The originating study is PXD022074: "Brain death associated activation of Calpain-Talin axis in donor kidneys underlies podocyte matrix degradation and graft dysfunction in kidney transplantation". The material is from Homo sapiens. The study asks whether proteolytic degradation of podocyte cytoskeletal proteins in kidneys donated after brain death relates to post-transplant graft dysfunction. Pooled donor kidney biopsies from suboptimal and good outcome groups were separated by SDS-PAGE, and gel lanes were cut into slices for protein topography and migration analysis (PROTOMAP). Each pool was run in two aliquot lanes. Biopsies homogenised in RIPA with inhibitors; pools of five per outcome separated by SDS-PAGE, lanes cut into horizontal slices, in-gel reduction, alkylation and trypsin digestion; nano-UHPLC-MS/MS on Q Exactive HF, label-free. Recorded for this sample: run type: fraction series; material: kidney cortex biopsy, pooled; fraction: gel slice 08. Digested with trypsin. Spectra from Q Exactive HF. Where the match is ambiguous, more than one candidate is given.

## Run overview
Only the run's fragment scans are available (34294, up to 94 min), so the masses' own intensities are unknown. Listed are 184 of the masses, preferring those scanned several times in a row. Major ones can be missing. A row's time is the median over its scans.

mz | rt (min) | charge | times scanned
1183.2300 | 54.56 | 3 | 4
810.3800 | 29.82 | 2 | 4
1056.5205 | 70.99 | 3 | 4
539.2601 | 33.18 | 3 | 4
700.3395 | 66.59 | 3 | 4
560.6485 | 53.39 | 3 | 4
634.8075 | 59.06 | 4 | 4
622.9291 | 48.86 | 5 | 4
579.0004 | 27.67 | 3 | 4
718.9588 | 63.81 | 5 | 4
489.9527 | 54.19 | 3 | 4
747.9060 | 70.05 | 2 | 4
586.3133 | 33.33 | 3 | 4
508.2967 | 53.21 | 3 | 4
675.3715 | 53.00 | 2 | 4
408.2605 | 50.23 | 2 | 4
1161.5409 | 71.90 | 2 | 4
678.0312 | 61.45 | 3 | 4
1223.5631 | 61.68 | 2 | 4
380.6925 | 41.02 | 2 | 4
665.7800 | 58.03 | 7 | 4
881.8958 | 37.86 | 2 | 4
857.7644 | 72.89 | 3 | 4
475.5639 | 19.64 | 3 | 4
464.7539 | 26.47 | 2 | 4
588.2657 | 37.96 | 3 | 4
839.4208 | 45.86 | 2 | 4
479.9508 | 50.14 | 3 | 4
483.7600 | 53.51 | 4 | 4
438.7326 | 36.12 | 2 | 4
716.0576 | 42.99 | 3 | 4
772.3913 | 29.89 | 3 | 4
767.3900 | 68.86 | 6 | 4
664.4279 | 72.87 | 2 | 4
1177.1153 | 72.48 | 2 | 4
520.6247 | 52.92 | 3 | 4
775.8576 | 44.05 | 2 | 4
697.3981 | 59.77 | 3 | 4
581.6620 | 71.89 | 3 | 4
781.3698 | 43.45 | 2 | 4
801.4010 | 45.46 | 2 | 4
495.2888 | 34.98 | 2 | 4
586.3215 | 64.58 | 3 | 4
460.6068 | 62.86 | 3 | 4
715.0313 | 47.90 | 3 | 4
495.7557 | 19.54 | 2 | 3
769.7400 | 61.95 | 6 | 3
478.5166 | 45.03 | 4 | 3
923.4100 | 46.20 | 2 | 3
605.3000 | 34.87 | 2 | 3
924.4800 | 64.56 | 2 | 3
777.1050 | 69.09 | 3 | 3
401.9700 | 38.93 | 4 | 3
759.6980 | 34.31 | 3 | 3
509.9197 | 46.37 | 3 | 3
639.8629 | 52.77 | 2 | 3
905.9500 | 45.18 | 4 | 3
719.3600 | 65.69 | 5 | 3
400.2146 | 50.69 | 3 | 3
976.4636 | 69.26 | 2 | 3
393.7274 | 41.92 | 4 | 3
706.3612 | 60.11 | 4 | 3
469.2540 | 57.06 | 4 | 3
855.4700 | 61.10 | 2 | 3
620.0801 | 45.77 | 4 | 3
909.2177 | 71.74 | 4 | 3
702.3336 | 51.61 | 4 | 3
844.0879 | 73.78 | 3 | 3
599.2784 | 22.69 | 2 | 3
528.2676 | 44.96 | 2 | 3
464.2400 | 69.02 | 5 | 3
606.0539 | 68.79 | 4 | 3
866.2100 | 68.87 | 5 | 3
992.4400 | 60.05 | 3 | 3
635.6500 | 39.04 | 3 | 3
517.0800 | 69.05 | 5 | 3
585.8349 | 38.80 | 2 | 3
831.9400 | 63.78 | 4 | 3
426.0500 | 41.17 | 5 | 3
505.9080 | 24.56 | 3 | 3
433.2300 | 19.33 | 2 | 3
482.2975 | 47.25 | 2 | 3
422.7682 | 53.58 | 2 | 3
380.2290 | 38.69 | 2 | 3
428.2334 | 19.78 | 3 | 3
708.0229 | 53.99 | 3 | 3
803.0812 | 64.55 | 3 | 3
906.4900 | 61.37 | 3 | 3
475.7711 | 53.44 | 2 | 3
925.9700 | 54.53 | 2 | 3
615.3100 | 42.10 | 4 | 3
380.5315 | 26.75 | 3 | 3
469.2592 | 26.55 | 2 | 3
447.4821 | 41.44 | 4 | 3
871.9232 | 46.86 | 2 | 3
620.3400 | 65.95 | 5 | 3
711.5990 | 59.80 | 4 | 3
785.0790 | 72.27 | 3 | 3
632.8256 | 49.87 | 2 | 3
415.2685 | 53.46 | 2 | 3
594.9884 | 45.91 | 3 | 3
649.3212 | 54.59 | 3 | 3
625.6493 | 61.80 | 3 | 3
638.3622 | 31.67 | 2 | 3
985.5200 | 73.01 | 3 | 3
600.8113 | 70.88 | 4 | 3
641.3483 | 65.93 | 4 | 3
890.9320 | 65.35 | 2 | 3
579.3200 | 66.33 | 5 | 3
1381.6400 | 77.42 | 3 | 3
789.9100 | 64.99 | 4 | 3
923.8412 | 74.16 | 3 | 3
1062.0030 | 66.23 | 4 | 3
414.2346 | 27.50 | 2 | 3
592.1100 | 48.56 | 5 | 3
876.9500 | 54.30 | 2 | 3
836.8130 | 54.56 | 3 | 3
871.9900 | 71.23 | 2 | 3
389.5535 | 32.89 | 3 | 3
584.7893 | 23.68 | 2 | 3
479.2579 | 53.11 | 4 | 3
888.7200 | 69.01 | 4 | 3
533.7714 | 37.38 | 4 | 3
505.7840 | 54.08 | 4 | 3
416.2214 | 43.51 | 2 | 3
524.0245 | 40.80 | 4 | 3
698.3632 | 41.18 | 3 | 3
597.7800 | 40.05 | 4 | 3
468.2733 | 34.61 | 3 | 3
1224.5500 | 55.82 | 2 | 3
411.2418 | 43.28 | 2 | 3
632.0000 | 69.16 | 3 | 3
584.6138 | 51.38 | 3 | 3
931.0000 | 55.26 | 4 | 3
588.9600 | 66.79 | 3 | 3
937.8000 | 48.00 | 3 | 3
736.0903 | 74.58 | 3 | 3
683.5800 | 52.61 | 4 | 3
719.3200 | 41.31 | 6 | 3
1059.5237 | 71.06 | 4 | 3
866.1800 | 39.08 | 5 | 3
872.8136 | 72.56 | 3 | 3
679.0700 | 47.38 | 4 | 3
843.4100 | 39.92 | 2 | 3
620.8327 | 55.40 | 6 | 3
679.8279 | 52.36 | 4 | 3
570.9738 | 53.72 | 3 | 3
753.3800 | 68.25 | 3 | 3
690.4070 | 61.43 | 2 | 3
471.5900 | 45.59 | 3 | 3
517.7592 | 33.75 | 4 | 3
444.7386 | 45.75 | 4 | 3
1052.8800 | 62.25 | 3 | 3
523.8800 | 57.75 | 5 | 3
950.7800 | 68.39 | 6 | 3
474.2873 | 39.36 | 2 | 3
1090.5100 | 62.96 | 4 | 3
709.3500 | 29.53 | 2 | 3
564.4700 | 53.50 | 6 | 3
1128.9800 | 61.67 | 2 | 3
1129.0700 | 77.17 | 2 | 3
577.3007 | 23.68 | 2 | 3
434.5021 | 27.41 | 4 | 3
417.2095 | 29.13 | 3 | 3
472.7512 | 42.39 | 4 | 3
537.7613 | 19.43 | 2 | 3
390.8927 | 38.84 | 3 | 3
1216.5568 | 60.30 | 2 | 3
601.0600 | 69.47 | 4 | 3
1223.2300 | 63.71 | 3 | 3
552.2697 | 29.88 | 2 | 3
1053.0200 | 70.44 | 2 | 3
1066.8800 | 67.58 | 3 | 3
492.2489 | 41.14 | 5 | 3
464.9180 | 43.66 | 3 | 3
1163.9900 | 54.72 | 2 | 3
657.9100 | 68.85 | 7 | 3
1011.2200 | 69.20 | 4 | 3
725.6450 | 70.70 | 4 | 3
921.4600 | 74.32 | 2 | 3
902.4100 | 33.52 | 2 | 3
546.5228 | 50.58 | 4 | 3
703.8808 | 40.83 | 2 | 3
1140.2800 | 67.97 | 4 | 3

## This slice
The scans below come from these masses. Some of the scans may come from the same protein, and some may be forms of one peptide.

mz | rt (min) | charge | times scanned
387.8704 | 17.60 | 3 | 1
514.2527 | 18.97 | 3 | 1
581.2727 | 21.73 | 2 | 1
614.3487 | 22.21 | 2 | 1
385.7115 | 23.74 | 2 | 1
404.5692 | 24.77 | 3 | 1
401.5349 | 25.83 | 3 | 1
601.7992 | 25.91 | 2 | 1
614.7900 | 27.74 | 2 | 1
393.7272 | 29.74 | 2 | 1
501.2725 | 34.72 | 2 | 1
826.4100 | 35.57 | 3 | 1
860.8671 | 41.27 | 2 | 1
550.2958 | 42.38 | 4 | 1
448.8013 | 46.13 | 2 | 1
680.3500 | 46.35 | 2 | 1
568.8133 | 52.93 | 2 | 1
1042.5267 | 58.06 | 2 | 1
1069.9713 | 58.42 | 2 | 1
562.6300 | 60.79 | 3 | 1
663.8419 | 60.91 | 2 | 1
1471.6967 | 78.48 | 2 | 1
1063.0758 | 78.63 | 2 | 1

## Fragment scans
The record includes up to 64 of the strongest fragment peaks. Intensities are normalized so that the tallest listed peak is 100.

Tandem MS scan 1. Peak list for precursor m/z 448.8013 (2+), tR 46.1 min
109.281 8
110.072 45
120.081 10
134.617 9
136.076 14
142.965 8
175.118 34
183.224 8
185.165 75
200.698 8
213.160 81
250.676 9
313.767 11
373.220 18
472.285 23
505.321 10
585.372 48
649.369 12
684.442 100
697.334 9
Putative IDs:
#1 VLVLVPTR, 99%
Protein: Probable ATP-dependent RNA helicase DDX27 (DDX27, Q96GQ7)
What each peak is:
175.118	y1
185.165	a2
213.160	b2
373.220	y3
472.285	y4
585.372	y5
684.442	y6

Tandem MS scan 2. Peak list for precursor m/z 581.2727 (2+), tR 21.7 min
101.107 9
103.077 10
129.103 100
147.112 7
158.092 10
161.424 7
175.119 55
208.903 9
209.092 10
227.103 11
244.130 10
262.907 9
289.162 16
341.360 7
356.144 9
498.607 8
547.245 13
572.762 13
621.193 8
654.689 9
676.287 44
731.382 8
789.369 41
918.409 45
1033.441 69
Putative IDs:
#1 KDELEEENR, 99%
Protein: Sorting nexin-29 (SNX29, Q8TEQ0)
What each peak is:
101.107	a1
158.092	y1-NH3
175.119	y1
227.103	b2-NH3
244.130	b2
289.162	y2
356.144	b3-NH3
547.245	y4
572.762	p-NH3++
676.287	y5
789.369	y6
918.409	y7
1033.441	y8

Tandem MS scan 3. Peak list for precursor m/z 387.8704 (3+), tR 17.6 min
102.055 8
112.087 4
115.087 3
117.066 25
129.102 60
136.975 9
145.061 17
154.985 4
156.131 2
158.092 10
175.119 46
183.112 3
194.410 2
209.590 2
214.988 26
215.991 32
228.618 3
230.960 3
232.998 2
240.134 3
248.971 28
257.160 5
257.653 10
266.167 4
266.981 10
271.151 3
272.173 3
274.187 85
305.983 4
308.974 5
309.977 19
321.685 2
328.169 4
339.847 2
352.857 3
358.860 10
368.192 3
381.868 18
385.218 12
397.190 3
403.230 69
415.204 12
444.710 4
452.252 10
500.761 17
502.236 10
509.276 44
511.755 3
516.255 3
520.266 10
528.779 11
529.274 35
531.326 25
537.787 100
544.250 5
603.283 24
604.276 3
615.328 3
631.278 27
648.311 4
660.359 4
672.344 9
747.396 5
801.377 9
Putative IDs:
#1 SGNRSEKEVR, 99%
Protein: Catenin delta-1 (CTNND1, O60716)
What each peak is:
102.055	imm E
112.087	imm R-NH3
117.066	a2
145.061	b2
158.092	y1-NH3
175.119	y1
257.160	y2-NH3
257.653	y4-NH3++
266.167	y4++
271.151	internal-NR
274.187	y2
321.685	y5-H2O++
358.860	y9+++
381.868	p-H2O+++
385.218	y3-H2O
397.190	b4-H2O
403.230	y3
415.204	b4
444.710	b8++
452.252	y7++
500.761	y8-NH3++
502.236	b5
509.276	y8++
528.779	y9-H2O++
529.274	y9-NH3++
531.326	y4
537.787	y9++
603.283	a6
631.278	b6
660.359	y5
747.396	y6

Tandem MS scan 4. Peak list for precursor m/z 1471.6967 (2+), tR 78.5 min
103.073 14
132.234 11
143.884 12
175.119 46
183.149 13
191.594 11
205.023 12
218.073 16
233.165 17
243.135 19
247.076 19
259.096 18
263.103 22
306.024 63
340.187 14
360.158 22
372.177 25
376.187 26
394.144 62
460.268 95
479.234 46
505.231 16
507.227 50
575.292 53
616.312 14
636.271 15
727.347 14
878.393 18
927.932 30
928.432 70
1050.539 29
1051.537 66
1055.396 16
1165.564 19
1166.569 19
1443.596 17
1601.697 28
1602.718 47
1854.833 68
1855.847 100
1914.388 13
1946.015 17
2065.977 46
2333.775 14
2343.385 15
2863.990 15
Putative IDs:
#1 IMDFLEEPIPGVGTYDDFNTIDWVR, 90%
Protein: H(+)/Cl(-) exchange transporter 5 (CLCN5, P51795)
What each peak is:
175.119	y1
340.187	internal-EPI
360.158	b3
372.177	internal-LEE
376.187	internal-DFL
394.144	internal-MDF
460.268	y3
479.234	a4
505.231	internal-DFLE
507.227	b4
575.292	y4
878.393	b7
927.932	y16++
1050.539	y8
1165.564	y9
1166.569	y9 isotope
1601.697	y13
1854.833	y16
1855.847	y16 isotope

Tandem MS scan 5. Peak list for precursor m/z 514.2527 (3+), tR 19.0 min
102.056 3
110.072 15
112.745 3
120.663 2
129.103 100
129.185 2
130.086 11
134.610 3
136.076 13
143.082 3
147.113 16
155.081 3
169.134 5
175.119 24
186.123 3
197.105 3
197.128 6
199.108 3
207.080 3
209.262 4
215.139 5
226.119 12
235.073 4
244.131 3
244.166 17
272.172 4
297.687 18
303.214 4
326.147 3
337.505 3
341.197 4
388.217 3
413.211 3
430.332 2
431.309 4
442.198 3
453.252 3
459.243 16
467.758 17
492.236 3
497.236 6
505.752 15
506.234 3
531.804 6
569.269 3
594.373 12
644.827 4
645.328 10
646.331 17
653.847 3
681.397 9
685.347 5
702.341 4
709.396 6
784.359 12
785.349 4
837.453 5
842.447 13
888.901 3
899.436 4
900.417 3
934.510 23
Putative IDs:
#1 M(ox)SEDKPQDYKKR, 99%
Protein: Catenin beta-1 (CTNNB1, P35222)
What each peak is:
102.056	imm E
136.076	imm Y
175.119	y1
207.080	a2
235.073	b2
297.687	y4++
303.214	y2
431.309	y3
459.243	y7-NH3++
467.758	y7++
531.804	y8++
594.373	y4
644.827	y10-H2O++
645.328	y10-NH3++
653.847	y10++
709.396	y5
837.453	y6
934.510	y7

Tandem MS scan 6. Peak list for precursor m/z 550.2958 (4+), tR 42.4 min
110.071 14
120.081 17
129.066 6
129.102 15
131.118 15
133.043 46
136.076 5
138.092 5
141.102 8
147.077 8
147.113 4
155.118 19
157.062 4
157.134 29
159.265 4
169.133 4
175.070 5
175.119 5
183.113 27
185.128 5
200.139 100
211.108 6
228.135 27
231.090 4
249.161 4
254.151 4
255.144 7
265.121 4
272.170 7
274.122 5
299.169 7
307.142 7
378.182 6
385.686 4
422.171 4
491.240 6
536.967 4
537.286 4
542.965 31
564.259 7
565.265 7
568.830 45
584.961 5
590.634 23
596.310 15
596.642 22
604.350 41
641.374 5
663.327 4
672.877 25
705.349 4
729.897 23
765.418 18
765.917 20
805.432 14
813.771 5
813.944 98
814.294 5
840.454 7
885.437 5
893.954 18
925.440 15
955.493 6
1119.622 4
Putative IDs:
#1 NLALC(cam)PANHAPLREQGAIPR, 99%
Protein: Catenin beta-1 (CTNNB1, P35222)
What each peak is:
110.071	imm H
129.066	internal-GA
133.043	imm C(cam)
157.134	internal-LA-CO
175.119	y1
185.128	internal-LA
200.139	a2
211.108	b2-NH3
228.135	b2
255.144	y2-NH3
272.170	y2
274.122	internal-LC(cam)
299.169	b3
542.965	y15+++
568.830	y10++
596.310	y16+++
596.642	y16+++ isotope
604.350	y11++
641.374	y6
672.877	y12++
729.897	y13++
765.418	y14++
765.917	y14++ isotope
805.432	y15-NH3++
813.944	y15++
885.437	y16-NH3++
893.954	y16++
955.493	b18-NH3++
1119.622	y10-NH3

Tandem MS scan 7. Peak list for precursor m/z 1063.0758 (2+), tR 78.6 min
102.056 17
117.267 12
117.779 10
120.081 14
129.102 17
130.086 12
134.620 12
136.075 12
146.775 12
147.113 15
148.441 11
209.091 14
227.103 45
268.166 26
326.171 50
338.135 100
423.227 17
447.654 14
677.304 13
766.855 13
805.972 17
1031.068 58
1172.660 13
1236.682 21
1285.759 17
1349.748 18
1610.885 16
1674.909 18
Putative IDs:
#1 (pyro)-QPELPEVIAM(ox)LGFRLDAVK, 90%
Protein: Catenin delta-1 (CTNND1, O60716)
What each peak is:
102.056	imm E
120.081	imm F
129.102	y1-H2O
130.086	y1-NH3
147.113	y1
209.091	b2
326.171	internal-PEV
338.135	b3
677.304	b6
1031.068	p-CH4SO++
1236.682	y11
1285.759	y12-CH4SO
1349.748	y12
1674.909	y15

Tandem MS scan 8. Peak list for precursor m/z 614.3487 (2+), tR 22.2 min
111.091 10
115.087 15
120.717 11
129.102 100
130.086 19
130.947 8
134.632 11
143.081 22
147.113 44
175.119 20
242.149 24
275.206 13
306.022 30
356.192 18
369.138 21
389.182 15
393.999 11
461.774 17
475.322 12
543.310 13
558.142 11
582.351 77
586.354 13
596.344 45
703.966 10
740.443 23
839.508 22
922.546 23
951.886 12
Putative IDs:
#1 AAVM(ox)VHQLSKK, 99%
Protein: Catenin beta-1 (CTNNB1, P35222)
What each peak is:
115.087	a2
129.102	y1-H2O
130.086	y1-NH3
143.081	b2
147.113	y1
242.149	b3
275.206	y2
389.182	b4
475.322	y4
543.310	y9++
586.354	y5-NH3
740.443	y6
839.508	y7
922.546	y8-CH4SO

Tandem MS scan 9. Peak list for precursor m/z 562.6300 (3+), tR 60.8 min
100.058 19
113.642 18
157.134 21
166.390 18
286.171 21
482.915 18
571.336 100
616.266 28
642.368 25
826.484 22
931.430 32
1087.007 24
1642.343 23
Putative IDs:
#1 TDARGDIMAIAPWIR, 90%
Protein: Solute carrier family 23 member 1 (SLC23A1, Q9UHI7)
What each peak is:
286.171	y4++
571.336	y4
616.266	b6
642.368	y5
826.484	y7
931.430	b9

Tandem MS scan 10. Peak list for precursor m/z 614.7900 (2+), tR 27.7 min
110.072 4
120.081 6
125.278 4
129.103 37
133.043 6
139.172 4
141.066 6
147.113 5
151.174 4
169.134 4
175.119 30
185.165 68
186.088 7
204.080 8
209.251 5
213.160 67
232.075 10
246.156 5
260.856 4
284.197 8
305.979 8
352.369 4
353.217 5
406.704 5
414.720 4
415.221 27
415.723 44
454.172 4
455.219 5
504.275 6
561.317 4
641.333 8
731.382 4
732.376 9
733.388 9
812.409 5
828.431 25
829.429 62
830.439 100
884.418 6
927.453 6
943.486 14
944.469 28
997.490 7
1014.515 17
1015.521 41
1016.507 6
Putative IDs:
#1 C(cam)ALNEHSLER, 90%
Protein: Sorting nexin-29 (SNX29, Q8TEQ0)
What each peak is:
110.072	imm H
133.043	a1
175.119	y1
204.080	a2
232.075	b2
504.275	y4
641.333	y5
884.418	y7
997.490	y8

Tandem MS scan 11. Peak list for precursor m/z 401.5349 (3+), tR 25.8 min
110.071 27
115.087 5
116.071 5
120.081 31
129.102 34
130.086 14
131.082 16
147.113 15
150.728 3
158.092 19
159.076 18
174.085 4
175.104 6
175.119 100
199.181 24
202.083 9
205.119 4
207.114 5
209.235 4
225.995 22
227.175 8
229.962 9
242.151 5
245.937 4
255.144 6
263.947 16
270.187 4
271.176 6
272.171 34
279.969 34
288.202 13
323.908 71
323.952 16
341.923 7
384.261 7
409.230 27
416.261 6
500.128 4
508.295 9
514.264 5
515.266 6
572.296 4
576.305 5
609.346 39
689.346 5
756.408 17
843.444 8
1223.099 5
Putative IDs:
#1 TGSNSFTVHPR, 99%
Protein: Taperin (TPRN, Q4KMQ1)
What each peak is:
110.071	imm H
120.081	imm F
131.082	a2
158.092	y1-NH3
159.076	b2
174.085	internal-SN-CO
175.119	y1
202.083	internal-SN
205.119	y3++
255.144	y2-NH3
272.171	y2
409.230	y3
508.295	y4
609.346	y5
756.408	y6
843.444	y7

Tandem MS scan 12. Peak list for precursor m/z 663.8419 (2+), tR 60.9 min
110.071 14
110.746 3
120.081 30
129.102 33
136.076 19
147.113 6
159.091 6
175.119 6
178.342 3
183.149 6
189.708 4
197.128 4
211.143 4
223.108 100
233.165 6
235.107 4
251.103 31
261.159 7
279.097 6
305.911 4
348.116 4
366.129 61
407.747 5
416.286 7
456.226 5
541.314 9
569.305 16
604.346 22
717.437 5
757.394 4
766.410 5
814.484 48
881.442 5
Putative IDs:
#1 SYDFPIGMGIVK, 99%
Protein: Solute carrier family 23 member 1 (SLC23A1, Q9UHI7)
What each peak is:
120.081	imm F
129.102	y1-H2O
136.076	imm Y
147.113	y1
183.149	internal-PI-CO
211.143	internal-PI
223.108	a2
251.103	b2
279.097	internal-YD
348.116	b3-H2O
366.129	b3
407.747	y8++
416.286	y4
456.226	internal-PIGMG
604.346	y6
717.437	y7
814.484	y8

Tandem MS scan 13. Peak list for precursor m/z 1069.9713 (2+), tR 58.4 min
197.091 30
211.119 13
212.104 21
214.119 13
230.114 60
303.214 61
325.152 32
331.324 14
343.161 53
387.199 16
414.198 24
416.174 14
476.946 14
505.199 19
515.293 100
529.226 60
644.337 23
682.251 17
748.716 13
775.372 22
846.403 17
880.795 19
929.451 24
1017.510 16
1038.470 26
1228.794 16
Putative IDs:
#1 (ac)-ATQADLM(ox)ELDM(ox)AMEPDRK, 90%
Protein: Catenin beta-1 (CTNNB1, P35222)
What each peak is:
197.091	b2-H2O
212.104	internal-TQ-H2O
230.114	internal-TQ
303.214	y2
325.152	b3-H2O
343.161	b3
414.198	b4
416.174	internal-TQAD
505.199	internal-DLM(ox)E
515.293	y4
529.226	b5
644.337	y5
775.372	y6
929.451	y8-CH4SO

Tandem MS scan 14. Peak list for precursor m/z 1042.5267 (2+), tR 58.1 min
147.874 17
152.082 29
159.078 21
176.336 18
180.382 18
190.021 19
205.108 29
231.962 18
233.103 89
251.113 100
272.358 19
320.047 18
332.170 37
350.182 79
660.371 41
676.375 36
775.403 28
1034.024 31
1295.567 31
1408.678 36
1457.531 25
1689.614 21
Putative IDs:
#1 (ac)-HAVVNLINYQDDAELATR, 35%
Protein: Catenin beta-1 (CTNNB1, P35222), if the peptide is right
What each peak is:
152.082	a1
233.103	b2-H2O
251.113	b2
332.170	b3-H2O
350.182	b3
660.371	y6
676.375	b6
775.403	y7
1034.024	p-NH3++
1295.567	y11
1408.678	y12

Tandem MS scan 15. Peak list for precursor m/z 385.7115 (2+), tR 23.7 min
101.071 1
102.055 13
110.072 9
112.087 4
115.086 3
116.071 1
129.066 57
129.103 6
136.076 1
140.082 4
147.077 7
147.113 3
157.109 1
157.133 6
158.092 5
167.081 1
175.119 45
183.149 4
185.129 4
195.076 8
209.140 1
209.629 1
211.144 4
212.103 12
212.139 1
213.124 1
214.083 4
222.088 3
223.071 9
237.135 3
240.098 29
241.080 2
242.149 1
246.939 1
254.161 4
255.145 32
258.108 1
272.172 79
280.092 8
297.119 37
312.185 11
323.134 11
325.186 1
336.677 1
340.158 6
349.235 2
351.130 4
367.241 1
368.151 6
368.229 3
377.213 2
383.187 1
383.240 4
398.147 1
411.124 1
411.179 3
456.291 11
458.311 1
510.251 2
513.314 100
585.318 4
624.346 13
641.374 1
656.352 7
Relative to scan 6, this peptide measures about 1427.75 Da lighter. Shared peaks include scan 6's y1, y2 and y6.
Putative IDs:
#1 EQGAIPR, 95%
Protein: Catenin beta-1 (CTNNB1, P35222)
What each peak is:
101.071	imm Q
102.055	a1
112.087	imm R-NH3
129.066	internal-GA
157.109	y1-H2O
157.133	internal-AI-CO
158.092	y1-NH3
175.119	y1
183.149	internal-IP-CO
185.129	internal-AI
211.144	internal-IP
240.098	b2-H2O
241.080	b2-NH3
242.149	internal-GAI
254.161	y2-H2O
255.145	y2-NH3
258.108	b2
272.172	y2
297.119	b3-H2O
368.229	y3-NH3
456.291	y4
513.314	y5
624.346	y6-NH3
641.374	y6

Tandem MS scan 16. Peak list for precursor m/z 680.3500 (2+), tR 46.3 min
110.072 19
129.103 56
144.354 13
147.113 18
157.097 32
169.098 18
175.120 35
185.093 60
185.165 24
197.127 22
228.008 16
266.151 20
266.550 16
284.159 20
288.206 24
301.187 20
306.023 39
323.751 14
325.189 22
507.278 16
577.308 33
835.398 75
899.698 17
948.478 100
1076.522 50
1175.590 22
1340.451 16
Putative IDs:
#1 SPVQLEEAPFSR, 99%
Protein: Protein phosphatase 1 regulatory subunit 12C (PPP1R12C, Q9BZL4)
What each peak is:
157.097	a2
169.098	internal-AP
175.120	y1
185.093	b2
197.127	internal-PV
266.151	b3-H2O
284.159	b3
325.189	internal-PVQ
577.308	y5
835.398	y7
948.478	y8
1076.522	y9
1175.590	y10

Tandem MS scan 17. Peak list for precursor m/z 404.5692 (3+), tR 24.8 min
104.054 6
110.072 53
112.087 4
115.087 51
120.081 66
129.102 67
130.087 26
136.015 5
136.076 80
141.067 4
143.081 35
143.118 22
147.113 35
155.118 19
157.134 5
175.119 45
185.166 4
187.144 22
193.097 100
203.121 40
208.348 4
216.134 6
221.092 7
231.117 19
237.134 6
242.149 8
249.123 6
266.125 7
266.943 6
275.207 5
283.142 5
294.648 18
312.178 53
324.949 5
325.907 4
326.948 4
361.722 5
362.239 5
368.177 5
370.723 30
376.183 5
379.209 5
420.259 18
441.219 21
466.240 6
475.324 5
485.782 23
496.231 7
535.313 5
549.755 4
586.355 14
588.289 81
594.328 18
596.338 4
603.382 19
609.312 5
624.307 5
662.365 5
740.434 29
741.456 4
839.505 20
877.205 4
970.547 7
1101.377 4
Against scan 8, the neutral mass is about 16.00 Da lighter. Shared peaks include scan 8's b2, b3, y1, y2, y4, y6 and y7. Shifted by that mass, divided by the ion's charge: that scan's y9++ to 535.313.
Putative IDs:
#1 AAVMVHQLSKK, 99%
Protein: Catenin beta-1 (CTNNB1, P35222)
What each peak is:
104.054	imm M
110.072	imm H
115.087	a2
129.102	y1-H2O
130.087	y1-NH3
143.081	b2
147.113	y1
242.149	b3
275.207	y2
361.722	y6-H2O++
362.239	y3
368.177	internal-MVH
370.723	y6++
379.209	internal-HQL
420.259	y7++
466.240	internal-HQLS
475.324	y4
485.782	y8++
496.231	internal-MVHQ
535.313	y9++
586.355	y5-NH3
603.382	y5
609.312	b6
740.434	y6
839.505	y7
970.547	y8

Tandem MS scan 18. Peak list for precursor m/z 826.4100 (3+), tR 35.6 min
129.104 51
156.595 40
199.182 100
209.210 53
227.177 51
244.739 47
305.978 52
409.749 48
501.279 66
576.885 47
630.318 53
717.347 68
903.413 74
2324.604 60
Putative IDs: no peptide assigned

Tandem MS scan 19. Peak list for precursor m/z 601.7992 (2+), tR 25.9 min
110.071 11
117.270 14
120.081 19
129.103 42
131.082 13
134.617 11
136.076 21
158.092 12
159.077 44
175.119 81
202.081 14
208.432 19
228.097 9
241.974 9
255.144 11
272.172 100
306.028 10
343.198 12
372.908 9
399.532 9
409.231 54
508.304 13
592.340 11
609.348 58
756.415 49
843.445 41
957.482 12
Same neutral mass as scan 11, at another charge and at about the same time. Recurring here: scan 11's b2, y1, y2, y3, y4, y5, y6 and y7.
Putative IDs:
#1 TGSNSFTVHPR, 99%
Protein: Taperin (TPRN, Q4KMQ1)
What each peak is:
110.071	imm H
120.081	imm F
131.082	a2
158.092	y1-NH3
159.077	b2
175.119	y1
202.081	internal-SN
228.097	b3-H2O
255.144	y2-NH3
272.172	y2
409.231	y3
508.304	y4
609.348	y5
756.415	y6
843.445	y7
957.482	y8

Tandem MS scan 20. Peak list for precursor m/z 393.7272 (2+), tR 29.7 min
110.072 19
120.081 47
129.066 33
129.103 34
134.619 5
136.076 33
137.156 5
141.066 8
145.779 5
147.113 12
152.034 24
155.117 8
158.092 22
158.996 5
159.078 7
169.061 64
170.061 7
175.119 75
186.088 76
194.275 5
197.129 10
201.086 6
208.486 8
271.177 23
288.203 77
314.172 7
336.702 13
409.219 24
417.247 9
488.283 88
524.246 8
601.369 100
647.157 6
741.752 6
Putative IDs:
#1 GQIAELR, 85%
What each peak is:
158.092	a2
169.061	b2-NH3
175.119	y1
186.088	b2
201.086	internal-AE
271.177	a3
288.203	y2
314.172	internal-IAE
417.247	y3
488.283	y4
601.369	y5

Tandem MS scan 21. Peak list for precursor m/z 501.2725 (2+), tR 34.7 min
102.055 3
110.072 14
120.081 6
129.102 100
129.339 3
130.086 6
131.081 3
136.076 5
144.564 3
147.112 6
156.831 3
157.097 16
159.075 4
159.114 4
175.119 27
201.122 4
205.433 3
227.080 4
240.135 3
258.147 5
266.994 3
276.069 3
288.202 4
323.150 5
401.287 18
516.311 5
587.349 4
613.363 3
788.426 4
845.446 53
Putative IDs:
#1 GVGGGSADLIR, 99%
Protein: Ral guanine nucleotide dissociation stimulator-like 2 (RGL2, O15211)
What each peak is:
129.102	a2
131.081	internal-SA-CO
157.097	b2
159.075	internal-SA
175.119	y1
288.202	y2
401.287	y3
516.311	y4
587.349	y5
788.426	y8
845.446	y9

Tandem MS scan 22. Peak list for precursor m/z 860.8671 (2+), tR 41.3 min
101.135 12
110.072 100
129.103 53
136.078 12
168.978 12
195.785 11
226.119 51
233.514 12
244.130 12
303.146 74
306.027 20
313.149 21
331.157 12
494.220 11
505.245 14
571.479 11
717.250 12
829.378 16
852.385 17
Putative IDs:
#1 DKSYNNM(ox)AFETTHF, 90%
Protein: Sodium-coupled monocarboxylate transporter 2 (SLC5A12, Q1EHB4)
What each peak is:
110.072	imm H
136.078	imm Y
226.119	b2-H2O
244.130	b2
303.146	y2
313.149	b3-H2O
331.157	b3
494.220	b4
505.245	y4
852.385	y7

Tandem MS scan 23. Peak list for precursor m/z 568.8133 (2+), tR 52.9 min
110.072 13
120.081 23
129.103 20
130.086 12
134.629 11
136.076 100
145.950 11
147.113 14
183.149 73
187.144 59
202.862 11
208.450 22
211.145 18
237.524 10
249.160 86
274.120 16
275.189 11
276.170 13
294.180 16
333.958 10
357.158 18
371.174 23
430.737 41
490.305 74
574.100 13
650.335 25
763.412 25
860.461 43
Putative IDs:
#1 YIPIC(cam)PVFK, 99%
Protein: Solute carrier family 23 member 1 (SLC23A1, Q9UHI7)
What each peak is:
120.081	imm F
129.103	y1-H2O
130.086	y1-NH3
136.076	imm Y
147.113	y1
183.149	internal-IP-CO
211.145	internal-IP
249.160	a2
274.120	internal-IC(cam)
276.170	y2-H2O
294.180	y2
357.158	internal-C(cam)PV
371.174	internal-PIC(cam)
430.737	y7++
490.305	y4
650.335	y5
763.412	y6
860.461	y7

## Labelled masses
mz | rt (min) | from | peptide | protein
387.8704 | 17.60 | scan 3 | SGNRSEKEVR | CTNND1
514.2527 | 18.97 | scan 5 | M(ox)SEDKPQDYKKR | CTNNB1
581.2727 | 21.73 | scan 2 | KDELEEENR | SNX29
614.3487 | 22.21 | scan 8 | AAVM(ox)VHQLSKK | CTNNB1
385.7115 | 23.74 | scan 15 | EQGAIPR | CTNNB1
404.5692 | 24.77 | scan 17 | AAVMVHQLSKK | CTNNB1
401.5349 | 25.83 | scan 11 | TGSNSFTVHPR | TPRN
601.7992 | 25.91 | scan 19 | TGSNSFTVHPR | TPRN
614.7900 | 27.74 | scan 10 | C(cam)ALNEHSLER | SNX29
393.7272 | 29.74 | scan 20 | GQIAELR | -
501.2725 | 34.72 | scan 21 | GVGGGSADLIR | RGL2
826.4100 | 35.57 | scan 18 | unassigned | -
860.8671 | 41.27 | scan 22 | DKSYNNM(ox)AFETTHF | SLC5A12
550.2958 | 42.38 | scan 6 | NLALC(cam)PANHAPLREQGAIPR | CTNNB1
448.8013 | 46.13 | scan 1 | VLVLVPTR | DDX27
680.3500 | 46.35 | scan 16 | SPVQLEEAPFSR | PPP1R12C
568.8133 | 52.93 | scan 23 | YIPIC(cam)PVFK | SLC23A1
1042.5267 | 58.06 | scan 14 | (ac)-HAVVNLINYQDDAELATR (only a guess) | CTNNB1, if the peptide is right
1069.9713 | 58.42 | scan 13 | (ac)-ATQADLM(ox)ELDM(ox)AMEPDRK | CTNNB1
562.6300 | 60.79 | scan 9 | TDARGDIMAIAPWIR | SLC23A1
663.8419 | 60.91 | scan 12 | SYDFPIGMGIVK | SLC23A1
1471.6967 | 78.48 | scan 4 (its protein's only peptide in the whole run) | IMDFLEEPIPGVGTYDDFNTIDWVR | CLCN5 (rests on one peptide)
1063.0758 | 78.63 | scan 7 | (pyro)-QPELPEVIAM(ox)LGFRLDAVK | CTNND1

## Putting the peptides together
- Scans 2 and 10: 2 peptides of Sorting nexin-29 (SNX29, Q8TEQ0). These scans cover residues 121-130 and 481-489 of its 813 residues.
- Scans 3 and 7: 2 peptides of Catenin delta-1 (CTNND1, O60716). These scans cover residues 365-383 and 811-820 of its 968 residues.
- Scans 5, 6, 8, 13, 15 and 17: 5 peptides of Catenin beta-1 (CTNNB1, P35222). These scans cover residues 2-19, 171-181, 516-535 and 662-673 of its 781 residues. Scan 14 may belong here too.
- Scans 9, 12 and 23: 3 peptides of Solute carrier family 23 member 1 (SLC23A1, Q9UHI7). These scans cover residues 290-304, 543-554 and 561-569 of its 598 residues.